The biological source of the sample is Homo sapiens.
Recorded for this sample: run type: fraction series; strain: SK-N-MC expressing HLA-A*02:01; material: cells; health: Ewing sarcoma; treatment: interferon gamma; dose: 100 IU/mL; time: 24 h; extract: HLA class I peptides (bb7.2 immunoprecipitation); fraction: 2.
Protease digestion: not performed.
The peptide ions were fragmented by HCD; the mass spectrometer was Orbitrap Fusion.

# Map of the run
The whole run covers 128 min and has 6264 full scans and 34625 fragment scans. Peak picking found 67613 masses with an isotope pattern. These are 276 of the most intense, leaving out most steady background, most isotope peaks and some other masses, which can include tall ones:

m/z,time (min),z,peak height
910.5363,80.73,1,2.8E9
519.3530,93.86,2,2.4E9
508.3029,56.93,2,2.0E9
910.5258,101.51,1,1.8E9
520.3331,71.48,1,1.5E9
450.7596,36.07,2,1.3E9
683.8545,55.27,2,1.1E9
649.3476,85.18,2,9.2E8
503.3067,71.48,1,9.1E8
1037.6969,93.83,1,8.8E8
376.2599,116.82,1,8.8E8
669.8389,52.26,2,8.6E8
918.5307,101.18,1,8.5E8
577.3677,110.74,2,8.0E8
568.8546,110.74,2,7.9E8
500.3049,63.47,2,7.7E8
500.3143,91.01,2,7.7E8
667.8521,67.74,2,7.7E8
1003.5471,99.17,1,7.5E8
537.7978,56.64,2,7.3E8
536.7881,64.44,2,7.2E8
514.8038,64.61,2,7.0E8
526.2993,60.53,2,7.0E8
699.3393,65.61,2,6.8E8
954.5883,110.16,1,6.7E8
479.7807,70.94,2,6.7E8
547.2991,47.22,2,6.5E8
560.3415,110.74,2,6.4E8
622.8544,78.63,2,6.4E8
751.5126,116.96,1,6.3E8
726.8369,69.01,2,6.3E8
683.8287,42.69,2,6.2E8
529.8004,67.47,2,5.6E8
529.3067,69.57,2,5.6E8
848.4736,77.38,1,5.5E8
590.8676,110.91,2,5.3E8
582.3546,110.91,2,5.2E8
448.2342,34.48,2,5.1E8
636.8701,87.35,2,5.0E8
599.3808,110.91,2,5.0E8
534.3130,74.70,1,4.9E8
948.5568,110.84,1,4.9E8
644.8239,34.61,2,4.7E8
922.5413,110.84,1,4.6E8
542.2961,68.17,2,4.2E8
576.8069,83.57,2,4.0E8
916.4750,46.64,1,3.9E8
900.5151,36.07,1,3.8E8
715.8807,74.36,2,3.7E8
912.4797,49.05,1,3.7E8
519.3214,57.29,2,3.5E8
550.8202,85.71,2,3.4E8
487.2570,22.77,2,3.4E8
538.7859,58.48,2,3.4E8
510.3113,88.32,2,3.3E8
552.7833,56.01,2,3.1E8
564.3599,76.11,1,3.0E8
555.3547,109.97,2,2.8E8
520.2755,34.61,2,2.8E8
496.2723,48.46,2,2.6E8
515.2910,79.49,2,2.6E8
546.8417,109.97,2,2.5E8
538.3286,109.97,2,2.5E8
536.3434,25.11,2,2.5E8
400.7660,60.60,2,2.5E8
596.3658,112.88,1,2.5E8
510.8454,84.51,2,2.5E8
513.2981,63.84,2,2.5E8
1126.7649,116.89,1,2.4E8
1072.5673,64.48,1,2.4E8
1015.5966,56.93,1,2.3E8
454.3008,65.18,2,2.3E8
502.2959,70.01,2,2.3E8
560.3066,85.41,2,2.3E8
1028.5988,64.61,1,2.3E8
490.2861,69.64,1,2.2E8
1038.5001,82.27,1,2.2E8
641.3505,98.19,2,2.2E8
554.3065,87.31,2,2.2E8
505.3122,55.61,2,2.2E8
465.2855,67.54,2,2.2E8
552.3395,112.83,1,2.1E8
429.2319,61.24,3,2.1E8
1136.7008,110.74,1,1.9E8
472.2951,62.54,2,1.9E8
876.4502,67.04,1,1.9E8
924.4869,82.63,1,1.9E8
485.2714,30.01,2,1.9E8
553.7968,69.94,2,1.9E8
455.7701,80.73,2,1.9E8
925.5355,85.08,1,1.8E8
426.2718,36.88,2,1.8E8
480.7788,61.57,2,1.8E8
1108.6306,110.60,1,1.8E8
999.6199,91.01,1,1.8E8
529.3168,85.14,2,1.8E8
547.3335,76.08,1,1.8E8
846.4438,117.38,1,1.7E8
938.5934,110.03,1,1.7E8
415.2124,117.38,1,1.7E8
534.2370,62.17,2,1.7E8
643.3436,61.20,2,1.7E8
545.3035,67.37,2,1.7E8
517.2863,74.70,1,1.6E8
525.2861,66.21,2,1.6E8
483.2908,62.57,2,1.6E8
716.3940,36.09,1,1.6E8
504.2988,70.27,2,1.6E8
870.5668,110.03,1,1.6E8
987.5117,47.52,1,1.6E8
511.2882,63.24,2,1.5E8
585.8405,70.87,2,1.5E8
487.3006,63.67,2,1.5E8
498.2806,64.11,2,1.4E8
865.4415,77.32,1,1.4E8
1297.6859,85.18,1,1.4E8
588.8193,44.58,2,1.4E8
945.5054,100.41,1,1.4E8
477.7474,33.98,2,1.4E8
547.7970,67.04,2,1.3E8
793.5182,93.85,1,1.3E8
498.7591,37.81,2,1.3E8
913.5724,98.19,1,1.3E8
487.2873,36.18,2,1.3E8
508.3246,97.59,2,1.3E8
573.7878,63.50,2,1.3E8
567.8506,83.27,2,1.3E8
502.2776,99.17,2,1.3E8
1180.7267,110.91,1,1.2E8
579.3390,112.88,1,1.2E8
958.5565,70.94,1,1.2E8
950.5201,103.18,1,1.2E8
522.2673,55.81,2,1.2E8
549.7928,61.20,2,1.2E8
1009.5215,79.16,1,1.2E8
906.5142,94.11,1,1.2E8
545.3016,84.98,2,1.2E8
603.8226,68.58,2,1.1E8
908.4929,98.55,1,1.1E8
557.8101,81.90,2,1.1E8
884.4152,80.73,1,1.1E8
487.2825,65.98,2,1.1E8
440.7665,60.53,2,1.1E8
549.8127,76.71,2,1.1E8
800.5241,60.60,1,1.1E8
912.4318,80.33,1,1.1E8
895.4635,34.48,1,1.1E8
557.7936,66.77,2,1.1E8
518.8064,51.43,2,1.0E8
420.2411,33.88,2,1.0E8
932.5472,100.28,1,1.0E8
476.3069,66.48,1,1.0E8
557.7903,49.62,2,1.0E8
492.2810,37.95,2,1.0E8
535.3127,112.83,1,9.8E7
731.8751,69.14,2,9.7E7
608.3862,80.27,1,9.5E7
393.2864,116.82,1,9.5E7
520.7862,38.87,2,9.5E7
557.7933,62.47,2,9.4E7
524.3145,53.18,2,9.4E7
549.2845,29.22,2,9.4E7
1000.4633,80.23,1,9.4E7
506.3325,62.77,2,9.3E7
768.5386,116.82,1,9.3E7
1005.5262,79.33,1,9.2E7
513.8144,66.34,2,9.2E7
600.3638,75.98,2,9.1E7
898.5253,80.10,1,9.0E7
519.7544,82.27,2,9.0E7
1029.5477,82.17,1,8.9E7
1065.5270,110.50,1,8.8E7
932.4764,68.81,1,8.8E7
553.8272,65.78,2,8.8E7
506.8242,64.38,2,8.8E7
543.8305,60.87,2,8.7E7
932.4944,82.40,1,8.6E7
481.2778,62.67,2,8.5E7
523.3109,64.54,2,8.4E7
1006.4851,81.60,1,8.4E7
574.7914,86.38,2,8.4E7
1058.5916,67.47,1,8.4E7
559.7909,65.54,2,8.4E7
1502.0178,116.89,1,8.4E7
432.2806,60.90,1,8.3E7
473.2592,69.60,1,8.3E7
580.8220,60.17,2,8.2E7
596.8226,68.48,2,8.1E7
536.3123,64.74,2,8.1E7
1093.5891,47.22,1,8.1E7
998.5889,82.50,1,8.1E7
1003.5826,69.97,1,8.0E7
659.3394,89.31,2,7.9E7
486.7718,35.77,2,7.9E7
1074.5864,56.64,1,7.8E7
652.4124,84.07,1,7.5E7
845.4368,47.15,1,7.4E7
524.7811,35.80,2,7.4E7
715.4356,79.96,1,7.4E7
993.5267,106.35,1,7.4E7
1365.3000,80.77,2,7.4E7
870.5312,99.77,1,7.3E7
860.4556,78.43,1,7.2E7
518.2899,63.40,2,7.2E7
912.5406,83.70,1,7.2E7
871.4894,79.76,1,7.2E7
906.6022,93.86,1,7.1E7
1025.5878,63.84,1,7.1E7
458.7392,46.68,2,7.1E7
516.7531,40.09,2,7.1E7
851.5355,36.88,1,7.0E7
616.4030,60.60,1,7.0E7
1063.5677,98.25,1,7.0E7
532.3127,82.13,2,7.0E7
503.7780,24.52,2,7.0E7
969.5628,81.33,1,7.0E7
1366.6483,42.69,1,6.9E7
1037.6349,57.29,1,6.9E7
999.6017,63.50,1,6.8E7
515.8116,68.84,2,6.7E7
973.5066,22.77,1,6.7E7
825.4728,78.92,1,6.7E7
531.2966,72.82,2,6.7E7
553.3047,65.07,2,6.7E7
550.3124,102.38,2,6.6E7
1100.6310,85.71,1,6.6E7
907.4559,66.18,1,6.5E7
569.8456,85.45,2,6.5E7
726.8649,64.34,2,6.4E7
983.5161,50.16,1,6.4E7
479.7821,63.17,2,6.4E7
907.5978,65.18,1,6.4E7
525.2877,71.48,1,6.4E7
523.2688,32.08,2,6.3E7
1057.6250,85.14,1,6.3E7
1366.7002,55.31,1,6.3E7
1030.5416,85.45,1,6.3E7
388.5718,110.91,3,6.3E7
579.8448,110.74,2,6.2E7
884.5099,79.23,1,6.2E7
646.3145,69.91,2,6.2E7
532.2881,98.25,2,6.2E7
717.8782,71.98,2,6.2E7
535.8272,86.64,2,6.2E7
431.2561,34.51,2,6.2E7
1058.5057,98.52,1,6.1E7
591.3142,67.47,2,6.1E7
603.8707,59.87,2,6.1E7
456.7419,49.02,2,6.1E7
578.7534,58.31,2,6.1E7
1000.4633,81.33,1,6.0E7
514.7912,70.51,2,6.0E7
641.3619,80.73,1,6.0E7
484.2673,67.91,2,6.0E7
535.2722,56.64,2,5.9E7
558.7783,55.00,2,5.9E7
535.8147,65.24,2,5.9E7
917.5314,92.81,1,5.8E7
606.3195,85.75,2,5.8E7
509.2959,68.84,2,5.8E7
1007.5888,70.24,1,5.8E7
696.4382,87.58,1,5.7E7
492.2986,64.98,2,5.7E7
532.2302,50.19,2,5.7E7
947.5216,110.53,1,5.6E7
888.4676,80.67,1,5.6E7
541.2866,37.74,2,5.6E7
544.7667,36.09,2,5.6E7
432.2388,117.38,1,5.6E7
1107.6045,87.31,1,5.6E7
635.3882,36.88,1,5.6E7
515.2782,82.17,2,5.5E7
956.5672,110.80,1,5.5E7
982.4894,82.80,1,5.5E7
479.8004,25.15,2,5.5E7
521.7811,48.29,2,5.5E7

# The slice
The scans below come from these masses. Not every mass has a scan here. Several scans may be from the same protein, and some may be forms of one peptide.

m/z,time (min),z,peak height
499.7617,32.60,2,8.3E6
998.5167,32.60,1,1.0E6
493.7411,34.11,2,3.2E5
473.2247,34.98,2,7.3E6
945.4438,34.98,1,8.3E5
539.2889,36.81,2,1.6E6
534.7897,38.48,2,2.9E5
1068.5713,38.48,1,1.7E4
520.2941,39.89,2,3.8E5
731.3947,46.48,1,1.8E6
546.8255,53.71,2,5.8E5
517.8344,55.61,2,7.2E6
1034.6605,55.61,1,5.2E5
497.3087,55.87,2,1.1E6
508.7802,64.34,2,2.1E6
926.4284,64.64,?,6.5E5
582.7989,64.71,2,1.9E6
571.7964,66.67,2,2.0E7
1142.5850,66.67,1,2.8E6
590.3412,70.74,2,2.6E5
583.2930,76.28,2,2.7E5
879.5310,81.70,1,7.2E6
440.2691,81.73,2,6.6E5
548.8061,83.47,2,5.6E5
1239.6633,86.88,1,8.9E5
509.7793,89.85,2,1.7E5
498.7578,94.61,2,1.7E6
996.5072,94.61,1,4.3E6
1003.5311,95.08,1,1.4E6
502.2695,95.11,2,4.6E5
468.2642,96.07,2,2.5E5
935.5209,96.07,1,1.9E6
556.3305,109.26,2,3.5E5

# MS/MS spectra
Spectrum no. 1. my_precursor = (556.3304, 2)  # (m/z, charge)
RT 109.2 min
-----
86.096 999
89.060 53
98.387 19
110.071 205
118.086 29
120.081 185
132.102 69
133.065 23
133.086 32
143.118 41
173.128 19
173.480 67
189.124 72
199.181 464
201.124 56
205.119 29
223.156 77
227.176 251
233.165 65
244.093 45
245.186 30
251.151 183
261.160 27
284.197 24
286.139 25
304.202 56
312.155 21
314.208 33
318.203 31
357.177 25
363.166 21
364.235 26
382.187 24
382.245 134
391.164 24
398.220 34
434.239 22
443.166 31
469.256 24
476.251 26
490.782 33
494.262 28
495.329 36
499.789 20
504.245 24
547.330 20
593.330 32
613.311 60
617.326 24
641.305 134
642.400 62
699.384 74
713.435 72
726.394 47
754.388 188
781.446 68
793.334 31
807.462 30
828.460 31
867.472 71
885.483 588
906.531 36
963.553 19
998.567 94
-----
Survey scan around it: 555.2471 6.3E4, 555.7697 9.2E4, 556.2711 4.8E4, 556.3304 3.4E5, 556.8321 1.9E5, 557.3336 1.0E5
Explained peaks: 132.102 -> y1, 245.186 -> y2, 382.245 -> y3, 495.329 -> y4, 642.400 -> y5, 713.435 -> y6, 828.460 -> y7, 885.483 -> y8, 998.567 -> y9, 499.789 -> y9^2+, 227.176 -> b2, 284.197 -> b3, 617.326 -> b6, 867.472 -> b8, 434.239 -> b8^2+, 490.782 -> b9^2+, 364.235 -> y3-H2O, 199.181 -> a2, 223.156 -> int. LH-CO, 233.165 -> int. FL-CO, 244.093 -> int. GDA, 251.151 -> int. LH, 261.160 -> int. FL, 286.139 -> int. LGD, 357.177 -> int. LGDA, 391.164 -> int. GDAF, 398.220 -> int. FLH, 469.256 -> int. AFLH, 86.096 -> Imm-L/I, 110.071 -> Imm-H, 120.081 -> Imm-F
Best match: LLGDAFLHLI, high
Protein: Zinc transporter SLC39A7 (SLC39A7, Q92504)

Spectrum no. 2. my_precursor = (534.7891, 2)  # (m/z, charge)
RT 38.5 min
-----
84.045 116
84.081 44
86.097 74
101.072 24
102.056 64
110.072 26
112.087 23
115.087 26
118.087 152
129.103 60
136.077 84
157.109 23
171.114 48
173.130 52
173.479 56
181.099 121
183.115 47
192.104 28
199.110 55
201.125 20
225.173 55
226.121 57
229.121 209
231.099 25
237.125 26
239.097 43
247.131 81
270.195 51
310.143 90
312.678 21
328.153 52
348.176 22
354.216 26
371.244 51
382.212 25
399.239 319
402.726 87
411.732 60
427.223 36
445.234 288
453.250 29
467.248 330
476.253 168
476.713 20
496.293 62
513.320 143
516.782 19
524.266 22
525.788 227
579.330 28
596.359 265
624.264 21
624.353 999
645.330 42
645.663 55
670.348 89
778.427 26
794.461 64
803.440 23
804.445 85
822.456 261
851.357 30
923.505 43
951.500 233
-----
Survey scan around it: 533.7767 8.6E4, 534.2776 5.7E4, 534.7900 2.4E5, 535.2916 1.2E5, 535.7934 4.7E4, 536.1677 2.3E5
Explained peaks: 118.087 -> y1, 247.131 -> y2, 348.176 -> y3, 445.234 -> y4, 670.348 -> y6, 270.195 -> b2, 399.239 -> b3, 496.293 -> b4, 624.353 -> b5, 312.678 -> b5^2+, 822.456 -> b7, 411.732 -> b7^2+, 951.500 -> b8, 476.253 -> b8^2+, 229.121 -> y2-H2O, 427.223 -> y4-H2O, 382.212 -> b3-NH3, 804.445 -> b7-H2O, 402.726 -> b7-H2O^2+, 467.248 -> b8-H2O^2+, 371.244 -> a3, 596.359 -> a5, 794.461 -> a7, 923.505 -> a8, 525.788 -> prec-H2O^2+, 171.114 -> int. PT-CO, 181.099 -> int. PT-H2O, 199.110 -> int. PT, 226.121 -> int. PQ, 231.099 -> int. TE, 310.143 -> int. PTE-H2O, 328.153 -> int. PTE, 84.045 -> Imm-E-H2O, 86.097 -> Imm-L/I, 101.072 -> Imm-Q, 102.056 -> Imm-E, 112.087 -> Imm-R-NH3
Best match: RLEPQPTEV, high
Protein: SLC2A4 regulator (SLC2A4RG, Q9NR83)

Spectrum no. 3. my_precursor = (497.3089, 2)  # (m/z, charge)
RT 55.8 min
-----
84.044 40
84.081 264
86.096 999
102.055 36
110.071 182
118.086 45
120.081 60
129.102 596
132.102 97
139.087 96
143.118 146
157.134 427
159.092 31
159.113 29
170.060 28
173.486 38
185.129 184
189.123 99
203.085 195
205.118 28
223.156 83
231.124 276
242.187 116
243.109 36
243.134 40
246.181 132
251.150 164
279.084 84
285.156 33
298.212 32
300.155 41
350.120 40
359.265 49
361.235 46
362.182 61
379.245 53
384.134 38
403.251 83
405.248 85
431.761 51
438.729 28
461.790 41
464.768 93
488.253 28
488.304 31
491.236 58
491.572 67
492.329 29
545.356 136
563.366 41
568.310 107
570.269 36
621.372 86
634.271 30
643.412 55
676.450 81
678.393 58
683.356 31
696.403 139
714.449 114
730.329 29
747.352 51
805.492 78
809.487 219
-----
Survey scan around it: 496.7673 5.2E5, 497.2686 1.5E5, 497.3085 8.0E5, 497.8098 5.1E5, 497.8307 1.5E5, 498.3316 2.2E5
Explained peaks: 132.102 -> y1, 189.123 -> y2, 568.310 -> y5, 696.403 -> y6, 809.487 -> y7, 405.248 -> y7^2+, 461.790 -> y8^2+, 185.129 -> b2, 298.212 -> b3, 563.366 -> b5, 676.450 -> b6, 805.492 -> b7, 403.251 -> b7^2+, 431.761 -> b8^2+, 300.155 -> y3-H2O, 678.393 -> y6-H2O, 545.356 -> b5-H2O, 157.134 -> a2, 488.304 -> prec-H2O^2+, 223.156 -> int. HL-CO, 242.187 -> int. LK, 243.134 -> int. LE, 251.150 -> int. HL, 379.245 -> int. LKH, 492.329 -> int. LLKH, 84.044 -> Imm-E-H2O, 84.081 -> Imm-K-NH3, 86.096 -> Imm-L/I, 102.055 -> Imm-E, 110.071 -> Imm-H
Best match: ALLKHLEGI, high
Protein: Bisphosphoglycerate mutase (BPGM, P07738)
Another precursor seems to contribute: M(ox)MANGILKV [z=2] - 118.086 -> y1, 246.181 -> y2, 279.084 -> b2, 350.120 -> b3, 359.265 -> y3, 634.271 -> b6, 643.412 -> y6, 714.449 -> y7, 747.352 -> b7

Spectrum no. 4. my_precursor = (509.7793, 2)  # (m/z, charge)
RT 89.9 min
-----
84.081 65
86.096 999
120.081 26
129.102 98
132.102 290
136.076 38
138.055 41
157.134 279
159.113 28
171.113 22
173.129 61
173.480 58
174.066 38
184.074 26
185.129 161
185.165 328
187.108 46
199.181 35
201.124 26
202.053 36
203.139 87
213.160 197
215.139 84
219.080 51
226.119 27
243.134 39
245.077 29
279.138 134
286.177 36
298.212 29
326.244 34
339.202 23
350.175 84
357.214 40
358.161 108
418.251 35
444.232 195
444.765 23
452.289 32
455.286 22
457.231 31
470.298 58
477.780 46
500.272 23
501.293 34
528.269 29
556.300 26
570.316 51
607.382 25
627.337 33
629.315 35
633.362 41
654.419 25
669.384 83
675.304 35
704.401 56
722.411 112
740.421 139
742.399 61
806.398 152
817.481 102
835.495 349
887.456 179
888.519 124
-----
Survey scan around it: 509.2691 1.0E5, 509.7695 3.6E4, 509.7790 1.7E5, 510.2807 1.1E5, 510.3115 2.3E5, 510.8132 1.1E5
Explained peaks: 132.102 -> y1, 279.138 -> y2, 350.175 -> y3, 806.398 -> y7, 213.160 -> b2, 326.244 -> b3, 455.286 -> b4, 570.316 -> b5, 669.384 -> b6, 740.421 -> b7, 887.456 -> b8, 215.139 -> y2-CH4SO, 286.177 -> y3-CH4SO, 500.272 -> y5-CH4SO, 629.315 -> y6-CH4SO, 675.304 -> y6-H2O, 742.399 -> y7-CH4SO, 722.411 -> b7-H2O, 185.165 -> a2, 477.780 -> prec-CH4SO^2+, 171.113 -> int. VA, 219.080 -> int. AM(ox), 243.134 -> int. LE, 245.077 -> int. ED, 358.161 -> int. LED, 457.231 -> int. LEDV, 86.096 -> Imm-L/I
Best match: VILEDVAM(ox)L, high
Protein: Bifunctional glutamate/proline--tRNA ligase (EPRS1, P07814)
Another precursor seems to contribute: ALLDKLYAL [z=2] - 185.129 -> b2, 203.139 -> y2, 298.212 -> b3, 607.382 -> y5, 654.419 -> b6, 817.481 -> b7, 835.495 -> y7, 888.519 -> b8

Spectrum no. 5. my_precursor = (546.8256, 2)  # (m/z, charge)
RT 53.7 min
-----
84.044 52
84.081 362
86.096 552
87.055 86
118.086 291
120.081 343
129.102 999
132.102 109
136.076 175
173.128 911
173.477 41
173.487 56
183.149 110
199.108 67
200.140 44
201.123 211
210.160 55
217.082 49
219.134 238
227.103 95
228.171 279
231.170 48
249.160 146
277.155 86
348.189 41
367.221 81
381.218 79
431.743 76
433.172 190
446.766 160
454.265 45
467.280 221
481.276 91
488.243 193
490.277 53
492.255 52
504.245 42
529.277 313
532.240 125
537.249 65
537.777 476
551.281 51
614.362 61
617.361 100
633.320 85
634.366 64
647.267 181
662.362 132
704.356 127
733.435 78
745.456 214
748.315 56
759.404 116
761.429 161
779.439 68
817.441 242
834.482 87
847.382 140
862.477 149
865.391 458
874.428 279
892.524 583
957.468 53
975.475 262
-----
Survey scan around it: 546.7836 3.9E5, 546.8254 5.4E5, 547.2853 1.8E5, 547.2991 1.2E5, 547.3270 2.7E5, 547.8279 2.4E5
Explained peaks: 132.102 -> y1, 231.170 -> y2, 617.361 -> y5, 745.456 -> y6, 892.524 -> y7, 446.766 -> y7^2+, 201.123 -> b2, 348.189 -> b3, 733.435 -> b6, 367.221 -> b6^2+, 862.477 -> b7, 431.743 -> b7^2+, 481.276 -> b8^2+, 173.128 -> a2, 834.482 -> a7, 84.044 -> Imm-E-H2O, 84.081 -> Imm-K-NH3, 86.096 -> Imm-L/I, 120.081 -> Imm-F
Best match: SLFKRTEVL, high
Protein: Syndecan-2 (SDC2, P34741)

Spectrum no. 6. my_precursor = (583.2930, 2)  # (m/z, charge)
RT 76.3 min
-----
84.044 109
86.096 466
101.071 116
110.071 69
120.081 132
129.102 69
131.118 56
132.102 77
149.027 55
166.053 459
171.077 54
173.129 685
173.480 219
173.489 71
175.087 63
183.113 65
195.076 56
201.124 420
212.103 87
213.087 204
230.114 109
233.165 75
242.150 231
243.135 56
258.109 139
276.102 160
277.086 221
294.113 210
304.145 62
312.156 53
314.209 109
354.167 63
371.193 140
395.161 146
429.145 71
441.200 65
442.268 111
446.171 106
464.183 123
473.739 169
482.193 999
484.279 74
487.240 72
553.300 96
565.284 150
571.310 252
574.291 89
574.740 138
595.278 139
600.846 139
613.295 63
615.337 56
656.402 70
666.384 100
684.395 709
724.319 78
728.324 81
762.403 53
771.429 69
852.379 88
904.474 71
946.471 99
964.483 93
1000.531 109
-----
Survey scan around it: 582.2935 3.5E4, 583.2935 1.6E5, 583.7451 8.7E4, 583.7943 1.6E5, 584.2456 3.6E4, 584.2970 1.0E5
Explained peaks: 166.053 -> y1, 294.113 -> y2, 395.161 -> y3, 482.193 -> y4, 595.278 -> y5, 724.319 -> y6, 852.379 -> y7, 201.124 -> b2, 314.209 -> b3, 442.268 -> b4, 571.310 -> b5, 684.395 -> b6, 771.429 -> b7, 1000.531 -> b9, 230.114 -> y2-CH4SO, 276.102 -> y2-H2O, 277.086 -> y2-NH3, 464.183 -> y4-H2O, 183.113 -> b2-H2O, 553.300 -> b5-H2O, 666.384 -> b6-H2O, 173.129 -> a2, 656.402 -> a6, 574.291 -> prec-H2O^2+, 242.150 -> int. LQ, 243.135 -> int. EI, 258.109 -> int. QE, 371.193 -> int. LQE, 484.279 -> int. LLQE, 84.044 -> Imm-E-H2O, 86.096 -> Imm-L/I, 101.071 -> Imm-Q
Best match: SLLQEISTQM(ox), high
Protein: Serine/threonine-protein kinase SMG1 (SMG1, Q96Q15)

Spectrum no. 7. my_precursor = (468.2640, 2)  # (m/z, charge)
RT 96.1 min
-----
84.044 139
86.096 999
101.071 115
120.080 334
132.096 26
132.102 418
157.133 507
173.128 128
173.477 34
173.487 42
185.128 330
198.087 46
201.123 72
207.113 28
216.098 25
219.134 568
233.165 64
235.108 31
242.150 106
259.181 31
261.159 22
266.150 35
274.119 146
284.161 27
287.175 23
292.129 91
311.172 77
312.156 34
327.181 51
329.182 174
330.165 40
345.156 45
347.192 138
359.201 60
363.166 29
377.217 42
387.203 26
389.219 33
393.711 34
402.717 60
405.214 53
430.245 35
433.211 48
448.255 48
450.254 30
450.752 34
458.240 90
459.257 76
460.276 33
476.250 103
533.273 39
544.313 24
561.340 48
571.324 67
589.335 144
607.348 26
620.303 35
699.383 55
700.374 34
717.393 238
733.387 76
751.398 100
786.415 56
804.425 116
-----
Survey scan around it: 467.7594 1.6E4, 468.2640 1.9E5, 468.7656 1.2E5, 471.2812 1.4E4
Explained peaks: 132.102 -> y1, 219.134 -> y2, 347.192 -> y3, 460.276 -> y4, 607.348 -> y5, 751.398 -> y7, 185.128 -> b2, 242.150 -> b3, 329.182 -> b4, 476.250 -> b5, 589.335 -> b6, 717.393 -> b7, 804.425 -> b8, 201.123 -> y2-H2O, 330.165 -> y3-NH3, 733.387 -> y7-H2O, 311.172 -> b4-H2O, 458.240 -> b5-H2O, 571.324 -> b6-H2O, 699.383 -> b7-H2O, 786.415 -> b8-H2O, 157.133 -> a2, 448.255 -> a5, 561.340 -> a6, 459.257 -> prec-H2O^2+, 198.087 -> int. QS-H2O, 207.113 -> int. SF-CO, 216.098 -> int. QS, 233.165 -> int. FI-CO, 235.108 -> int. SF, 261.159 -> int. FI, 274.119 -> int. GSF-H2O, 292.129 -> int. GSF, 389.219 -> int. FIQ, 405.214 -> int. LGSF, 84.044 -> Imm-Q-NH3, 86.096 -> Imm-L/I, 101.071 -> Imm-Q, 120.080 -> Imm-F
Best match: ALGSFIQSL, high
Protein: Protein MON2 homolog (MON2, Q7Z3U7)

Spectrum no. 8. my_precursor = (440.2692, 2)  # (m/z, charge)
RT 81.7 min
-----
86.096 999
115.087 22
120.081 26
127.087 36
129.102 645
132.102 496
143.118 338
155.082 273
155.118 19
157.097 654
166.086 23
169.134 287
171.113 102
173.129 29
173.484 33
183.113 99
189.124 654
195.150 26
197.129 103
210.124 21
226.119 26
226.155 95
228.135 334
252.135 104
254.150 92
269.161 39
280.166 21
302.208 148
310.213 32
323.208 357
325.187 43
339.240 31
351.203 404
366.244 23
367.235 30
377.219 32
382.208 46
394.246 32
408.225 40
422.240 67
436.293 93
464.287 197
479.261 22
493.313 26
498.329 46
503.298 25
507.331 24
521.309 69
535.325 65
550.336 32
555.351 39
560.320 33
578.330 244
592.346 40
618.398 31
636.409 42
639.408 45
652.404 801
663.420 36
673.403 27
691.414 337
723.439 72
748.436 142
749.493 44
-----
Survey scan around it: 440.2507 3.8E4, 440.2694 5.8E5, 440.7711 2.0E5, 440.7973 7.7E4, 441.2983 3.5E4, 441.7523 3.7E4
Explained peaks: 132.102 -> y1, 189.124 -> y2, 302.208 -> y3, 498.329 -> y5, 555.351 -> y6, 652.404 -> y7, 723.439 -> y8, 157.097 -> b2, 228.135 -> b3, 325.187 -> b4, 382.208 -> b5, 479.261 -> b6, 578.330 -> b7, 691.414 -> b8, 748.436 -> b9, 171.113 -> y2-H2O, 210.124 -> b3-H2O, 560.320 -> b7-H2O, 673.403 -> b8-H2O, 129.102 -> a2, 550.336 -> a7, 663.420 -> a8, 127.087 -> int. PG-CO, 155.082 -> int. PG, 169.134 -> int. PV-CO, 197.129 -> int. PV, 226.119 -> int. APG, 252.135 -> int. PGP, 254.150 -> int. GPV, 310.213 -> int. PVI, 351.203 -> int. PGPV, 367.235 -> int. GPVI, 464.287 -> int. PGPVI, 521.309 -> int. PGPVIG, 86.096 -> Imm-L/I
Best match: GVAPGPVIGL, high
Protein: SR-related and CTD-associated factor 4 (SCAF4, O95104)

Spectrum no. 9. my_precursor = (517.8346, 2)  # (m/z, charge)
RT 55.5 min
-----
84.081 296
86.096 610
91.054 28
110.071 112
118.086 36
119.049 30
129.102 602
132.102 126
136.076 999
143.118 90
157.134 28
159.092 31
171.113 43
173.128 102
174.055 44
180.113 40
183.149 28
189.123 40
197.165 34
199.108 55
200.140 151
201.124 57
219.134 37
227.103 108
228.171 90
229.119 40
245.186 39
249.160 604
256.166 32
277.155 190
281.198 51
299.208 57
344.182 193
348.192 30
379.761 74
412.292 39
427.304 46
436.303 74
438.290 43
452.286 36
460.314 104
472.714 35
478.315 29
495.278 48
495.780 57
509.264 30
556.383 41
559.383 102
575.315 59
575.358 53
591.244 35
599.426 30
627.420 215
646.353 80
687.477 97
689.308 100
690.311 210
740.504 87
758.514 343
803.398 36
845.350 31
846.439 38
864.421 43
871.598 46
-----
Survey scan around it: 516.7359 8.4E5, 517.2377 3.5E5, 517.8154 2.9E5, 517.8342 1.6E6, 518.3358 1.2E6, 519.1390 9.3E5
Explained peaks: 132.102 -> y1, 245.186 -> y2, 460.314 -> y4, 559.383 -> y5, 687.477 -> y6, 758.514 -> y7, 379.761 -> y7^2+, 871.598 -> y8, 436.303 -> y8^2+, 277.155 -> b2, 348.192 -> b3, 575.358 -> b5, 452.286 -> b8^2+, 740.504 -> y7-H2O, 249.160 -> a2, 173.128 -> int. SL-CO, 200.140 -> int. AK, 201.124 -> int. SL, 228.171 -> int. KV, 299.208 -> int. AKV, 412.292 -> int. LAKV, 427.304 -> int. AKVK, 84.081 -> Imm-K-NH3, 86.096 -> Imm-L/I, 136.076 -> Imm-Y
Best match: YLAKVKSLL, high
Protein: DNA (cytosine-5)-methyltransferase 1 (DNMT1, P26358)

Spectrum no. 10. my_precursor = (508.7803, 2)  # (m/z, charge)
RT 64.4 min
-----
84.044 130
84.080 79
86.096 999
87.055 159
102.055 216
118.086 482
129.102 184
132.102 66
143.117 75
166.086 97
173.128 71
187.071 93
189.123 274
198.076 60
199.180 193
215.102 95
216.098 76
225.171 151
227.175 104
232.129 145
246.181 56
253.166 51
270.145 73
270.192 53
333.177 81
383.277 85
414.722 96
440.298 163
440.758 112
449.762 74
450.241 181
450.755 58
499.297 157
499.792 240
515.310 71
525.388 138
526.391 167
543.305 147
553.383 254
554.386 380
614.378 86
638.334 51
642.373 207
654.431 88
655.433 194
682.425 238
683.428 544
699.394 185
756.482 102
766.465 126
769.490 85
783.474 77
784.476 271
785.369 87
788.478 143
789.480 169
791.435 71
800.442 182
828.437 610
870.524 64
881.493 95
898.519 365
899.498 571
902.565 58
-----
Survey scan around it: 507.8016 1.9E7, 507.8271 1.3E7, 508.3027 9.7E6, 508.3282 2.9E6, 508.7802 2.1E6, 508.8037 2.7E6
Explained peaks: 118.086 -> y1, 189.123 -> y2, 270.192 -> b2, 543.305 -> b4, 642.373 -> b5, 699.394 -> b6, 828.437 -> b7, 414.722 -> b7^2+, 450.241 -> b8^2+, 253.166 -> b2-NH3, 515.310 -> a4, 614.378 -> a5, 800.442 -> a7, 84.044 -> Imm-E-H2O, 86.096 -> Imm-L/I, 102.055 -> Imm-E
Best match: RISWVGEAV, fairly high
Protein: DNA (cytosine-5)-methyltransferase 1 (DNMT1, P26358)
Another precursor seems to contribute: RLLGLETNV [z=2] - 232.129 -> y2, 333.177 -> y3, 383.277 -> b3, 440.298 -> b4, 553.383 -> b5, 682.425 -> b6, 783.474 -> b7

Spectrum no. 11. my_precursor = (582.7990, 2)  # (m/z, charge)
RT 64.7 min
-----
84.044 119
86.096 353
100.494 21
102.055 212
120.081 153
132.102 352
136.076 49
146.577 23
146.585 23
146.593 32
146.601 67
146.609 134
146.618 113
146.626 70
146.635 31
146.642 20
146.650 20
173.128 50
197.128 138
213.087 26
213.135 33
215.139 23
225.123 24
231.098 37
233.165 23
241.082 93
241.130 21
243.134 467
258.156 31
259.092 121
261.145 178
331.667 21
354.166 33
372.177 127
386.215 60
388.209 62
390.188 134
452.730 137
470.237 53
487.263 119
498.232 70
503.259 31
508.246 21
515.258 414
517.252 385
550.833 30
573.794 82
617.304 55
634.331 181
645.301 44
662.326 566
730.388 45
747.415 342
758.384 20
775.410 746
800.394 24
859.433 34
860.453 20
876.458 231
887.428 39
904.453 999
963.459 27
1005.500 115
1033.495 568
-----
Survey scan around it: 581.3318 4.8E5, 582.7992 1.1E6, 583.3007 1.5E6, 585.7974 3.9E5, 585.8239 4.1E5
Explained peaks: 132.102 -> y1, 261.145 -> y2, 390.188 -> y3, 258.156 -> b2, 386.215 -> b3, 515.258 -> b4, 662.326 -> b5, 331.667 -> b5^2+, 775.410 -> b6, 388.209 -> b6^2+, 904.453 -> b7, 452.730 -> b7^2+, 1033.495 -> b8, 517.252 -> b8^2+, 243.134 -> y2-H2O, 372.177 -> y3-H2O, 241.130 -> b2-NH3, 498.232 -> b4-NH3, 645.301 -> b5-NH3, 758.384 -> b6-NH3, 887.428 -> b7-NH3, 508.246 -> b8-H2O^2+, 487.263 -> a4, 634.331 -> a5, 747.415 -> a6, 876.458 -> a7, 1005.500 -> a8, 573.794 -> prec-H2O^2+, 231.098 -> int. EE-CO, 241.082 -> int. EE-H2O, 259.092 -> int. EE, 84.044 -> Imm-E-H2O, 86.096 -> Imm-L/I, 102.055 -> Imm-E, 120.081 -> Imm-F
Best match: RTQEFIEEL, high
Protein: Vacuolar protein sorting-associated protein 52 homolog (VPS52, Q8N1B4)

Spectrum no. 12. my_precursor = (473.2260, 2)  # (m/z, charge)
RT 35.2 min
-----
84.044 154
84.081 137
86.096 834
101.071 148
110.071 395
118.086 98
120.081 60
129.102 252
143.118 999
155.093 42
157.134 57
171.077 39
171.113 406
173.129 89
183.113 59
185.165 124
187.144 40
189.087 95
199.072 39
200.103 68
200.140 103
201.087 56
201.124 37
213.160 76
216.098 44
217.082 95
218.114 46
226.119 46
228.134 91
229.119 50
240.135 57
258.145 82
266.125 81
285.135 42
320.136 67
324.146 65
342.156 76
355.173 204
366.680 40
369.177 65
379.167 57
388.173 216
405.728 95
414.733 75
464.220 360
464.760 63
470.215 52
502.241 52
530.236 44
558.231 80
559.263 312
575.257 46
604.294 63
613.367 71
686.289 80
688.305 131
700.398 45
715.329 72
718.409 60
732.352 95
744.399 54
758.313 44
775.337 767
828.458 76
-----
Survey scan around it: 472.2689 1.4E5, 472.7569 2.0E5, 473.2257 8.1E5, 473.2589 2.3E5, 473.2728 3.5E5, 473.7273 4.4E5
Explained peaks: 218.114 -> y2, 355.173 -> y3, 502.241 -> y4, 559.263 -> y5, 688.305 -> y6, 775.337 -> y7, 388.173 -> y7^2+, 171.113 -> b2, 258.145 -> b3, 200.103 -> y2-H2O, 201.087 -> y2-NH3, 758.313 -> y7-NH3, 379.167 -> y7-H2O^2+, 240.135 -> b3-H2O, 369.177 -> b4-H2O, 143.118 -> a2, 464.220 -> prec-H2O^2+, 173.129 -> int. LS-CO, 183.113 -> int. LS-H2O, 189.087 -> int. SE-CO, 199.072 -> int. SE-H2O, 201.124 -> int. LS, 217.082 -> int. SE, 266.125 -> int. HQ, 285.135 -> int. FH, 342.156 -> int. GFH, 470.215 -> int. GFHQ, 84.044 -> Imm-E-H2O, 86.096 -> Imm-L/I, 101.071 -> Imm-Q, 110.071 -> Imm-H, 120.081 -> Imm-F
Best match: GLSEGFHQA, high
Protein: DNA (cytosine-5)-methyltransferase 1 (DNMT1, P26358)
Another precursor seems to contribute: NLKASVSQV [z=2] - 118.086 -> y1, 228.134 -> b2, 613.367 -> b6, 700.398 -> b7, 718.409 -> y7, 828.458 -> b8

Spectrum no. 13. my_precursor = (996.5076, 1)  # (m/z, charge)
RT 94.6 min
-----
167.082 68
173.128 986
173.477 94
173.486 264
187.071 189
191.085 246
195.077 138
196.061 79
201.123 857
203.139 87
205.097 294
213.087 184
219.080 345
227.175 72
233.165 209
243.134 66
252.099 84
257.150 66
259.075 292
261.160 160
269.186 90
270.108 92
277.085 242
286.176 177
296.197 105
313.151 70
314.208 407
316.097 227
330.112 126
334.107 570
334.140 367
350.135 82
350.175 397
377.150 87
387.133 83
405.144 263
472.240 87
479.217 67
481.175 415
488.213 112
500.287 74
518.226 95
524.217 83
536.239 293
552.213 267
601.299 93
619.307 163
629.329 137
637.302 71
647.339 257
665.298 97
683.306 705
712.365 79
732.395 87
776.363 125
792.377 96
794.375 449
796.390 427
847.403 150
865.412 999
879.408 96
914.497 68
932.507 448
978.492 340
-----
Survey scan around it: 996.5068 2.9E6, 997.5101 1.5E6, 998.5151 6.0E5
Explained peaks: 203.139 -> y2, 350.175 -> y3, 479.217 -> y4, 536.239 -> y5, 683.306 -> y6, 796.390 -> y7, 201.123 -> b2, 314.208 -> b3, 647.339 -> b6, 794.375 -> b7, 865.412 -> b8, 286.176 -> y3-CH4SO, 472.240 -> y5-CH4SO, 518.226 -> y5-H2O, 619.307 -> y6-CH4SO, 665.298 -> y6-H2O, 732.395 -> y7-CH4SO, 500.287 -> b5-H2O, 629.329 -> b6-H2O, 776.363 -> b7-H2O, 847.403 -> b8-H2O, 173.128 -> a2, 932.507 -> prec-CH4SO, 978.492 -> prec-H2O, 187.071 -> int. GE, 191.085 -> int. M(ox)A-CO, 205.097 -> int. FG, 219.080 -> int. M(ox)A, 227.175 -> int. LL, 233.165 -> int. LF-CO, 259.075 -> int. EM(ox)-H2O, 261.160 -> int. LF, 277.085 -> int. EM(ox), 316.097 -> int. GEM(ox)-H2O, 334.107 -> int. GEM(ox), 334.140 -> int. FGE, 405.144 -> int. GEM(ox)A, 481.175 -> int. FGEM(ox)
Best match: SLLFGEM(ox)AL, high
Protein: Intermediate filament family orphan 2 (IFFO2, Q5TF58)

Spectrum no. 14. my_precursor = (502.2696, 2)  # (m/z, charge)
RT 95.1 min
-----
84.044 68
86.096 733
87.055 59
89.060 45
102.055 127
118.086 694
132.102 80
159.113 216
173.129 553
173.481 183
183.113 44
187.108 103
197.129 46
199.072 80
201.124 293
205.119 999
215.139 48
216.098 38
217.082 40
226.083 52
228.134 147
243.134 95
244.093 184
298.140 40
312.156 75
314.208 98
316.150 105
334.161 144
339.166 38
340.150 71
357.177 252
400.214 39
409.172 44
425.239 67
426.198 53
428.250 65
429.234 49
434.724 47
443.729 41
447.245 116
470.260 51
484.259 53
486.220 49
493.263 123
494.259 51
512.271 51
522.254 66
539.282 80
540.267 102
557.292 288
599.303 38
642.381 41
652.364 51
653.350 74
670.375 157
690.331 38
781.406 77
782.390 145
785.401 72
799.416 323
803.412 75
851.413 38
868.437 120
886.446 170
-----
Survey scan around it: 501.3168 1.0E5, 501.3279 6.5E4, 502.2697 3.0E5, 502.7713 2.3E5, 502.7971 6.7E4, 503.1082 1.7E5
Explained peaks: 118.086 -> y1, 205.119 -> y2, 334.161 -> y3, 447.245 -> y4, 690.331 -> y6, 803.412 -> y7, 201.124 -> b2, 314.208 -> b3, 428.250 -> b4, 557.292 -> b5, 670.375 -> b6, 799.416 -> b7, 886.446 -> b8, 187.108 -> y2-H2O, 316.150 -> y3-H2O, 429.234 -> y4-H2O, 785.401 -> y7-H2O, 183.113 -> b2-H2O, 539.282 -> b5-H2O, 540.267 -> b5-NH3, 652.364 -> b6-H2O, 653.350 -> b6-NH3, 781.406 -> b7-H2O, 782.390 -> b7-NH3, 868.437 -> b8-H2O, 173.129 -> a2, 642.381 -> a6, 493.263 -> prec-H2O^2+, 199.072 -> int. ES-H2O, 215.139 -> int. EI-CO, 216.098 -> int. NE-CO, 217.082 -> int. ES, 226.083 -> int. NE-H2O, 228.134 -> int. LN, 243.134 -> int. EI, 244.093 -> int. NE, 339.166 -> int. LNE-H2O, 357.177 -> int. LNE, 470.260 -> int. LLNE, 486.220 -> int. NEIE, 84.044 -> Imm-E-H2O, 86.096 -> Imm-L/I, 87.055 -> Imm-N, 102.055 -> Imm-E
Best match: SLLNEIESV, high
Protein: Paired amphipathic helix protein Sin3b (SIN3B, O75182)

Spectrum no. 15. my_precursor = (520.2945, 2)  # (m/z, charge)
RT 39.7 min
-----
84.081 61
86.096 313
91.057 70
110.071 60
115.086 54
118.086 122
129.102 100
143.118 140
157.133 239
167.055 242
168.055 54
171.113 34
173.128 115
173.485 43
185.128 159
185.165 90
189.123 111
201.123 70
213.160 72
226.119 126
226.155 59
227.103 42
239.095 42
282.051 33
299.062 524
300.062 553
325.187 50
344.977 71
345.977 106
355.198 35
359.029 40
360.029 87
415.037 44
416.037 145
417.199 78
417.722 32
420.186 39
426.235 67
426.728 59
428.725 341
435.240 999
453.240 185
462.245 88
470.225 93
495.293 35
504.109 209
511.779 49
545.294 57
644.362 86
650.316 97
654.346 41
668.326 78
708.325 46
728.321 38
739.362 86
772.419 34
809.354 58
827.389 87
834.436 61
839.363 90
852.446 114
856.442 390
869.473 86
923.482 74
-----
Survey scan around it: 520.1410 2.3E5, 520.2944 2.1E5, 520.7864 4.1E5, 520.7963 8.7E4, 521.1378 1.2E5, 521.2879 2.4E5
Explained peaks: 417.199 -> y4, 545.294 -> y5, 644.362 -> y6, 772.419 -> y7, 869.473 -> y8, 435.240 -> y8^2+, 171.113 -> b2, 495.293 -> b5, 852.446 -> y8-NH3, 426.235 -> y8-H2O^2+, 426.728 -> y8-NH3^2+, 143.118 -> a2, 511.779 -> prec-NH3^2+, 325.187 -> int. PQV, 355.198 -> int. KPE, 84.081 -> Imm-K-NH3, 86.096 -> Imm-L/I
Best match: GLPQVKPETA, high
Protein: SR-related and CTD-associated factor 4 (SCAF4, O95104)

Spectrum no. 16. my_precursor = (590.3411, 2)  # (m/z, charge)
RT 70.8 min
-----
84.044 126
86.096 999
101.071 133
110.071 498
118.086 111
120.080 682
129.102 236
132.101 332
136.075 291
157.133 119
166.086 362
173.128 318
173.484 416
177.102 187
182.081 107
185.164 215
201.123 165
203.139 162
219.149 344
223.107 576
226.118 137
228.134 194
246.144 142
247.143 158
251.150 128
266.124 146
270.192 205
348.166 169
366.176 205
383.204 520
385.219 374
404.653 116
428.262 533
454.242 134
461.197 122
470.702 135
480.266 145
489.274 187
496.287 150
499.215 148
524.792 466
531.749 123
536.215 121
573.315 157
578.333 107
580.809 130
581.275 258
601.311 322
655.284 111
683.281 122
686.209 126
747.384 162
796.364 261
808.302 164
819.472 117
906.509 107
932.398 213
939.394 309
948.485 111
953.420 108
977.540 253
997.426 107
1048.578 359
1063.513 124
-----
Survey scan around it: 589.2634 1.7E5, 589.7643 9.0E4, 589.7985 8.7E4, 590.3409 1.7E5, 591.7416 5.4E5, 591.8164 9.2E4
Explained peaks: 132.101 -> y1, 203.139 -> y2, 578.333 -> b5, 819.472 -> b7, 906.509 -> b8, 977.540 -> b9, 1048.578 -> b10, 524.792 -> b10^2+, 480.266 -> b9-H2O^2+, 185.164 -> a2, 366.176 -> int. LDH, 84.044 -> Imm-Q-NH3, 86.096 -> Imm-L/I, 101.071 -> Imm-Q, 110.071 -> Imm-H
Best match: VLLDHIQSAAL, high
Protein: Protein MON2 homolog (MON2, Q7Z3U7)

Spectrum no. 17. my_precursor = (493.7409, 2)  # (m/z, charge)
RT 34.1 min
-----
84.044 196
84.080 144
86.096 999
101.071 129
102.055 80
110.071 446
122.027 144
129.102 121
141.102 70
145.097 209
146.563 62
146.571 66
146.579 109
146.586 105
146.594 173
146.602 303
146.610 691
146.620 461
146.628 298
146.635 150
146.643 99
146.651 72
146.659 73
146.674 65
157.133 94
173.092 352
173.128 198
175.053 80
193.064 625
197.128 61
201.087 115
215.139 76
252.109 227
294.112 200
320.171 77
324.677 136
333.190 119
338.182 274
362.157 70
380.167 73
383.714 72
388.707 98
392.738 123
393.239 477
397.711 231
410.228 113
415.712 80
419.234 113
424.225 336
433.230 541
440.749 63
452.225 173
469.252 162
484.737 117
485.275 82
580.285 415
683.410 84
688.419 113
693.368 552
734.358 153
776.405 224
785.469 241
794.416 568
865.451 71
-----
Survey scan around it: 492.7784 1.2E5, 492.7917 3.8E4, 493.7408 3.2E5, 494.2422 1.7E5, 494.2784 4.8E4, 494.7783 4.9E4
Explained peaks: 122.027 -> y1, 193.064 -> y2, 294.112 -> y3, 338.182 -> b3, 452.225 -> b4, 580.285 -> b5, 693.368 -> b6, 794.416 -> b7, 397.711 -> b7^2+, 865.451 -> b8, 433.230 -> b8^2+, 175.053 -> y2-H2O, 320.171 -> b3-H2O, 776.405 -> b7-H2O, 388.707 -> b7-H2O^2+, 424.225 -> b8-H2O^2+, 173.128 -> a2, 484.737 -> prec-H2O^2+, 145.097 -> int. TA-CO, 173.092 -> int. TA, 197.128 -> int. IT-H2O, 215.139 -> int. IT, 252.109 -> int. HN, 380.167 -> int. HNQ, 84.044 -> Imm-Q-NH3, 86.096 -> Imm-L/I, 101.071 -> Imm-Q, 110.071 -> Imm-H
Best match: SLHNQITAC, high
Protein: Vacuolar protein sorting-associated protein 52 homolog (VPS52, Q8N1B4)

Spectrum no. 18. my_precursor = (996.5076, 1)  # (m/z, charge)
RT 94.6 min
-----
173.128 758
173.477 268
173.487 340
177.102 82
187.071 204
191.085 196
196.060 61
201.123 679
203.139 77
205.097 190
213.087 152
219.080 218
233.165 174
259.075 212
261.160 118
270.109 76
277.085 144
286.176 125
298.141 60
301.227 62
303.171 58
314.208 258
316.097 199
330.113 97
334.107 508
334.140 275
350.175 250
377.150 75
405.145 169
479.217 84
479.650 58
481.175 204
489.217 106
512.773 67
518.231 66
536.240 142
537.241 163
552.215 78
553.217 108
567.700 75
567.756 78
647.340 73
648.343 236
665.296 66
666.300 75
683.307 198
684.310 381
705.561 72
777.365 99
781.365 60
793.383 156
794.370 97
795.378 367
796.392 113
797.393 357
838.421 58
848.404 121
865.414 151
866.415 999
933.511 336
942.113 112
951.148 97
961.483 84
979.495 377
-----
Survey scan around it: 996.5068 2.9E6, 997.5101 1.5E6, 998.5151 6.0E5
The same precursor as scan 13 and at about the same time. Shared peaks include scan 13's b7, b8, y2, y3, y4, y5, y6 and y7.
Explained peaks: 203.139 -> y2, 350.175 -> y3, 479.217 -> y4, 536.240 -> y5, 683.307 -> y6, 796.392 -> y7, 201.123 -> b2, 314.208 -> b3, 647.340 -> b6, 794.370 -> b7, 865.414 -> b8, 286.176 -> y3-CH4SO, 518.231 -> y5-H2O, 665.296 -> y6-H2O, 173.128 -> a2, 316.097 -> int. GEM(ox)-H2O, 334.107 -> int. GEM(ox), 334.140 -> int. FGE, 405.145 -> int. GEM(ox)A, 481.175 -> int. FGEM(ox)
Best match: SLLFGEM(ox)AL, high
Protein: Intermediate filament family orphan 2 (IFFO2, Q5TF58)

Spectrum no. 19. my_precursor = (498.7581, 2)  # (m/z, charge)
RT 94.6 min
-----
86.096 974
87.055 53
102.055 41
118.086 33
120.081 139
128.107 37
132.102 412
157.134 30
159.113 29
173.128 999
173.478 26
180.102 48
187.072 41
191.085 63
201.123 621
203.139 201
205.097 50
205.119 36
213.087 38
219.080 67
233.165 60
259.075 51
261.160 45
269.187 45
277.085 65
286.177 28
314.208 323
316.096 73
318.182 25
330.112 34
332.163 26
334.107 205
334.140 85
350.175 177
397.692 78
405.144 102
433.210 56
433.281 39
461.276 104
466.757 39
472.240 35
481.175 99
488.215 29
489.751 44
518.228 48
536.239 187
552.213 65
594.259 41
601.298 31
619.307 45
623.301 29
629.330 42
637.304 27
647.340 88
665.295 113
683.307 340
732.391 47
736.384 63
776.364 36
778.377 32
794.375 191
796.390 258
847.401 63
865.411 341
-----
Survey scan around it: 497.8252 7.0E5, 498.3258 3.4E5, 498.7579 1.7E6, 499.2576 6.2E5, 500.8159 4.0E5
The same neutral mass as scan 13, in a different charge state and at about the same time. The peaks in common include scan 13's b6, b7, b8, y2, y3, y5, y6 and y7.
Explained peaks: 132.102 -> y1, 203.139 -> y2, 350.175 -> y3, 536.239 -> y5, 683.307 -> y6, 796.390 -> y7, 201.123 -> b2, 314.208 -> b3, 461.276 -> b4, 647.340 -> b6, 794.375 -> b7, 865.411 -> b8, 286.177 -> y3-CH4SO, 332.163 -> y3-H2O, 472.240 -> y5-CH4SO, 518.228 -> y5-H2O, 619.307 -> y6-CH4SO, 665.295 -> y6-H2O, 732.391 -> y7-CH4SO, 778.377 -> y7-H2O, 629.330 -> b6-H2O, 776.364 -> b7-H2O, 847.401 -> b8-H2O, 173.128 -> a2, 433.281 -> a4, 466.757 -> prec-CH4SO^2+, 489.751 -> prec-H2O^2+, 187.072 -> int. GE, 191.085 -> int. M(ox)A-CO, 205.097 -> int. FG, 219.080 -> int. M(ox)A, 233.165 -> int. LF-CO, 259.075 -> int. EM(ox)-H2O, 261.160 -> int. LF, 277.085 -> int. EM(ox), 316.096 -> int. GEM(ox)-H2O, 318.182 -> int. LFG, 334.107 -> int. GEM(ox), 334.140 -> int. FGE, 405.144 -> int. GEM(ox)A, 481.175 -> int. FGEM(ox), 86.096 -> Imm-L/I, 102.055 -> Imm-E, 120.081 -> Imm-F
Best match: SLLFGEM(ox)AL, high
Protein: Intermediate filament family orphan 2 (IFFO2, Q5TF58)

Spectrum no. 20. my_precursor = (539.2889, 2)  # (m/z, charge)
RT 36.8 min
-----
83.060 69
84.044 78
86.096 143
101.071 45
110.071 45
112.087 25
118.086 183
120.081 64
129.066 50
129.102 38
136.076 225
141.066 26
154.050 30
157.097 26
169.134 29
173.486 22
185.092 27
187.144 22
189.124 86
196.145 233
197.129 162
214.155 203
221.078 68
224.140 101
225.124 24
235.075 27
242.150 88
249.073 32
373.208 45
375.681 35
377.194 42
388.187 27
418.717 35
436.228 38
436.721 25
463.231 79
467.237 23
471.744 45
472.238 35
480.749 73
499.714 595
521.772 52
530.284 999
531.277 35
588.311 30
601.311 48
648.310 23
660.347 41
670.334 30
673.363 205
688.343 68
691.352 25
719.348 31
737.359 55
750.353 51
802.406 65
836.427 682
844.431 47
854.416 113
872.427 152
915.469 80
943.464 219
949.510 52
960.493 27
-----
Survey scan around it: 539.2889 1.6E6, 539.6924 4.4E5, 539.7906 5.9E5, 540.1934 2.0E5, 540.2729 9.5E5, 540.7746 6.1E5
Explained peaks: 118.086 -> y1, 189.124 -> y2, 373.208 -> y4, 673.363 -> y7, 836.427 -> y8, 418.717 -> y8^2+, 949.510 -> y9, 242.150 -> b2, 960.493 -> b9, 480.749 -> b9^2+, 224.140 -> b2-H2O, 225.124 -> b2-NH3, 388.187 -> b3-NH3, 601.311 -> b5-NH3, 688.343 -> b6-NH3, 872.427 -> b8-NH3, 436.228 -> b8-H2O^2+, 436.721 -> b8-NH3^2+, 943.464 -> b9-NH3, 471.744 -> b9-H2O^2+, 472.238 -> b9-NH3^2+, 101.071 -> a1, 214.155 -> a2, 530.284 -> prec-H2O^2+, 157.097 -> int. SP-CO, 185.092 -> int. SP, 377.194 -> int. YGR, 84.044 -> Imm-Q-NH3, 86.096 -> Imm-L/I, 112.087 -> Imm-R-NH3, 136.076 -> Imm-Y
Best match: QLYGRSPSAV, high
Protein: Histone acetyltransferase KAT6A (KAT6A, Q92794)

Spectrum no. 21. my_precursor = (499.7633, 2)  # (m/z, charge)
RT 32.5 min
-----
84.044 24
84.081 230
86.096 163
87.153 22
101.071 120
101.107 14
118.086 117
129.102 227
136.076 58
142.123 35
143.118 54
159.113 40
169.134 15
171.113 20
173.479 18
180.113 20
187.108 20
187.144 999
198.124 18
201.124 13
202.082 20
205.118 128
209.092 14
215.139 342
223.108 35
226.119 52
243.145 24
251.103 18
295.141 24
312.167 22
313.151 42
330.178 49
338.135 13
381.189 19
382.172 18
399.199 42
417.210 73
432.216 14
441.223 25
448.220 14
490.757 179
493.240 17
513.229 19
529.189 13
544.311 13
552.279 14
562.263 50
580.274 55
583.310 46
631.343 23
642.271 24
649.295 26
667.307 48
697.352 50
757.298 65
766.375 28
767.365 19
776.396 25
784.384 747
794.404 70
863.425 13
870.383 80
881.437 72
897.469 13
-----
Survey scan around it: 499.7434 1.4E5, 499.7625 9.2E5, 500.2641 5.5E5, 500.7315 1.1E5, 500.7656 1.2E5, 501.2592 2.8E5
Explained peaks: 118.086 -> y1, 205.118 -> y2, 583.310 -> y5, 697.352 -> y6, 784.384 -> y7, 897.469 -> y8, 215.139 -> b2, 544.311 -> b5, 631.343 -> b6, 794.404 -> b7, 881.437 -> b8, 441.223 -> b8^2+, 187.108 -> y2-H2O, 766.375 -> y7-H2O, 767.365 -> y7-NH3, 776.396 -> b7-H2O, 863.425 -> b8-H2O, 432.216 -> b8-H2O^2+, 187.144 -> a2, 490.757 -> prec-H2O^2+, 201.124 -> int. LS, 202.082 -> int. SN, 223.108 -> int. SY-CO, 243.145 -> int. NK, 251.103 -> int. SY, 312.167 -> int. SNK-H2O, 330.178 -> int. SNK, 338.135 -> int. SYS, 417.210 -> int. SNKS, 493.240 -> int. NKSY, 84.081 -> Imm-K-NH3, 86.096 -> Imm-L/I, 101.107 -> Imm-K, 136.076 -> Imm-Y
Best match: TLSNKSYSV, high
Protein: Protein MON2 homolog (MON2, Q7Z3U7)

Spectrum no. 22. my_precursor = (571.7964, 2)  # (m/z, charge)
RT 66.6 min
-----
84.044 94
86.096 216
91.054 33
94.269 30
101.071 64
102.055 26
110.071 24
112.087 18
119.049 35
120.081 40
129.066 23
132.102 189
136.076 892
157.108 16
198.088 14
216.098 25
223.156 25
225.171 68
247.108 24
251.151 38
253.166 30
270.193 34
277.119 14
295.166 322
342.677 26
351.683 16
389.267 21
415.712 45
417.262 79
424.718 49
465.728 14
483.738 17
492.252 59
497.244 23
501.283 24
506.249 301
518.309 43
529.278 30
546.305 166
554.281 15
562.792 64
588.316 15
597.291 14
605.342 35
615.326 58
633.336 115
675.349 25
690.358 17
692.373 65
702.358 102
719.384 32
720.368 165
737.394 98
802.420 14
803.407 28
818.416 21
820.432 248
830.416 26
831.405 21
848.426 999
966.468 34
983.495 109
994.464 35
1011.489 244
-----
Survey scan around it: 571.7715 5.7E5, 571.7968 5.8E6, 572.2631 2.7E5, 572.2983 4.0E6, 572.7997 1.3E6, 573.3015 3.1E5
Explained peaks: 132.102 -> y1, 295.166 -> y2, 597.291 -> y5, 270.193 -> b2, 417.262 -> b3, 546.305 -> b4, 633.336 -> b5, 720.368 -> b6, 848.426 -> b7, 424.718 -> b7^2+, 1011.489 -> b8, 506.249 -> b8^2+, 253.166 -> b2-NH3, 529.278 -> b4-NH3, 615.326 -> b5-H2O, 702.358 -> b6-H2O, 351.683 -> b6-H2O^2+, 830.416 -> b7-H2O, 831.405 -> b7-NH3, 415.712 -> b7-H2O^2+, 994.464 -> b8-NH3, 497.244 -> b8-H2O^2+, 389.267 -> a3, 518.309 -> a4, 605.342 -> a5, 692.373 -> a6, 820.432 -> a7, 983.495 -> a8, 562.792 -> prec-H2O^2+, 198.088 -> int. SQ-H2O, 216.098 -> int. SQ, 277.119 -> int. FE, 84.044 -> Imm-E-H2O, 86.096 -> Imm-L/I, 101.071 -> Imm-Q, 102.055 -> Imm-E, 112.087 -> Imm-R-NH3, 120.081 -> Imm-F, 136.076 -> Imm-Y
Best match: RLFESSQYL, high
Protein: Protein MON2 homolog (MON2, Q7Z3U7)

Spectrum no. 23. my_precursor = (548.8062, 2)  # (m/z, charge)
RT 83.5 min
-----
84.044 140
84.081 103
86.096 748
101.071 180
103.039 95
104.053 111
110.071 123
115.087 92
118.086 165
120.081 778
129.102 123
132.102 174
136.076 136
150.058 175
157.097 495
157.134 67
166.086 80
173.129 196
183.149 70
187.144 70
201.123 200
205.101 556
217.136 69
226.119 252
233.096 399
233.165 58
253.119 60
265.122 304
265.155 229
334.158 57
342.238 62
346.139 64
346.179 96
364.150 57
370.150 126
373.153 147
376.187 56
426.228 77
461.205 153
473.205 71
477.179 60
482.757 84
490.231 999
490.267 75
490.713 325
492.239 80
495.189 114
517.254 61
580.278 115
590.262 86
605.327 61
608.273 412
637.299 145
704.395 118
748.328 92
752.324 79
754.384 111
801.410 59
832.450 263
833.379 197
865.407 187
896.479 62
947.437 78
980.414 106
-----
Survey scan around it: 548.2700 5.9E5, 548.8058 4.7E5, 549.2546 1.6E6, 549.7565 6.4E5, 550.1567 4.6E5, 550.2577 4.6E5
Explained peaks: 118.086 -> y1, 265.155 -> y2, 896.479 -> y7, 201.123 -> b2, 605.327 -> b5, 704.395 -> b6, 832.450 -> b7, 490.267 -> b8^2+, 376.187 -> y3-NH3, 173.129 -> a2, 84.044 -> Imm-E-H2O, 84.081 -> Imm-K-NH3, 86.096 -> Imm-L/I, 101.071 -> Imm-Q, 120.081 -> Imm-F
Best match: SLKEFVQFV, high
Protein: Nuclear factor 1 X-type (NFIX, Q14938)
Another precursor seems to contribute: TMIDFPQM(ox)V [z=2] - 233.096 -> b2, 265.122 -> y2, 346.179 -> b3, 461.205 -> b4, 490.231 -> y4, 608.273 -> b5, 637.299 -> y5, 752.324 -> y6, 833.379 -> b7, 865.407 -> y7, 980.414 -> b8

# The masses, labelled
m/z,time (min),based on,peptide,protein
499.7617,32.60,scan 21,TLSNKSYSV,MON2
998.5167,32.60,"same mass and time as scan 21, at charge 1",TLSNKSYSV,MON2
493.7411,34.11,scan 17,SLHNQITAC,VPS52
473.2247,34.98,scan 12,GLSEGFHQA,DNMT1
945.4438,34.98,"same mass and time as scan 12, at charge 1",GLSEGFHQA,DNMT1
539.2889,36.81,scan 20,QLYGRSPSAV,KAT6A
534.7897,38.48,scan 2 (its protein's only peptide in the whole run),RLEPQPTEV,SLC2A4RG (rests on one peptide)
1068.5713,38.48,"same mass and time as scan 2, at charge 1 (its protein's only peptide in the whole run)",RLEPQPTEV,SLC2A4RG (rests on one peptide)
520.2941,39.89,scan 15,GLPQVKPETA,SCAF4
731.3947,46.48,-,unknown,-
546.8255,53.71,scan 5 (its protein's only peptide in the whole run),SLFKRTEVL,SDC2 (rests on one peptide)
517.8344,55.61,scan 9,YLAKVKSLL,DNMT1
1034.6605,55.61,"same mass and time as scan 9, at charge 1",YLAKVKSLL,DNMT1
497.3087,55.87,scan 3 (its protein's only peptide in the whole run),ALLKHLEGI,BPGM (rests on one peptide)
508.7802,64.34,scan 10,RISWVGEAV,DNMT1
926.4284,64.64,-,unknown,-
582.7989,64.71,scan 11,RTQEFIEEL,VPS52
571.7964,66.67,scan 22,RLFESSQYL,MON2
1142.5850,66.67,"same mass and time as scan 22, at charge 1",RLFESSQYL,MON2
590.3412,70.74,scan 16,VLLDHIQSAAL,MON2
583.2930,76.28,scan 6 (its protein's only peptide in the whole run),SLLQEISTQM(ox),SMG1 (rests on one peptide)
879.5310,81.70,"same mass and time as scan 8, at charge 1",GVAPGPVIGL,SCAF4
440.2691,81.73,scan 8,GVAPGPVIGL,SCAF4
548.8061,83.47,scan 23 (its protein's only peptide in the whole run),SLKEFVQFV,NFIX (rests on one peptide)
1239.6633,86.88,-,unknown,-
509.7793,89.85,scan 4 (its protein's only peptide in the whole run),VILEDVAM(ox)L,EPRS1 (rests on one peptide)
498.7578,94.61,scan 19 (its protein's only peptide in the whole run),SLLFGEM(ox)AL,IFFO2 (rests on one peptide)
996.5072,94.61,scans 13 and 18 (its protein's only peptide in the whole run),SLLFGEM(ox)AL,IFFO2 (rests on one peptide)
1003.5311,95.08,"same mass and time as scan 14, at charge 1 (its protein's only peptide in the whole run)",SLLNEIESV,SIN3B (rests on one peptide)
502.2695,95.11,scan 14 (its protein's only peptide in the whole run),SLLNEIESV,SIN3B (rests on one peptide)
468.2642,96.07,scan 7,ALGSFIQSL,MON2
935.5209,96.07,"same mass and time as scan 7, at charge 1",ALGSFIQSL,MON2
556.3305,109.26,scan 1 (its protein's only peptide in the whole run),LLGDAFLHLI,SLC39A7 (rests on one peptide)

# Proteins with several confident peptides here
- Scans 7, 16, 21 and 22: 4 peptides of Protein MON2 homolog (MON2, Q7Z3U7). These scans cover residues 392-400, 629-637, 752-760 and 1145-1155 of its 1717 residues.
- Scans 8 and 15: 2 peptides of SR-related and CTD-associated factor 4 (SCAF4, O95104). These scans cover residues 494-503 and 833-842 of its 1147 residues.
- Scans 9, 10 and 12: 3 peptides of DNA (cytosine-5)-methyltransferase 1 (DNMT1, P26358). These scans cover residues 78-86, 730-738 and 1150-1158 of its 1616 residues.
- Scans 11 and 17: 2 peptides of Vacuolar protein sorting-associated protein 52 homolog (VPS52, Q8N1B4). These scans cover residues 111-119 and 596-604 of its 723 residues.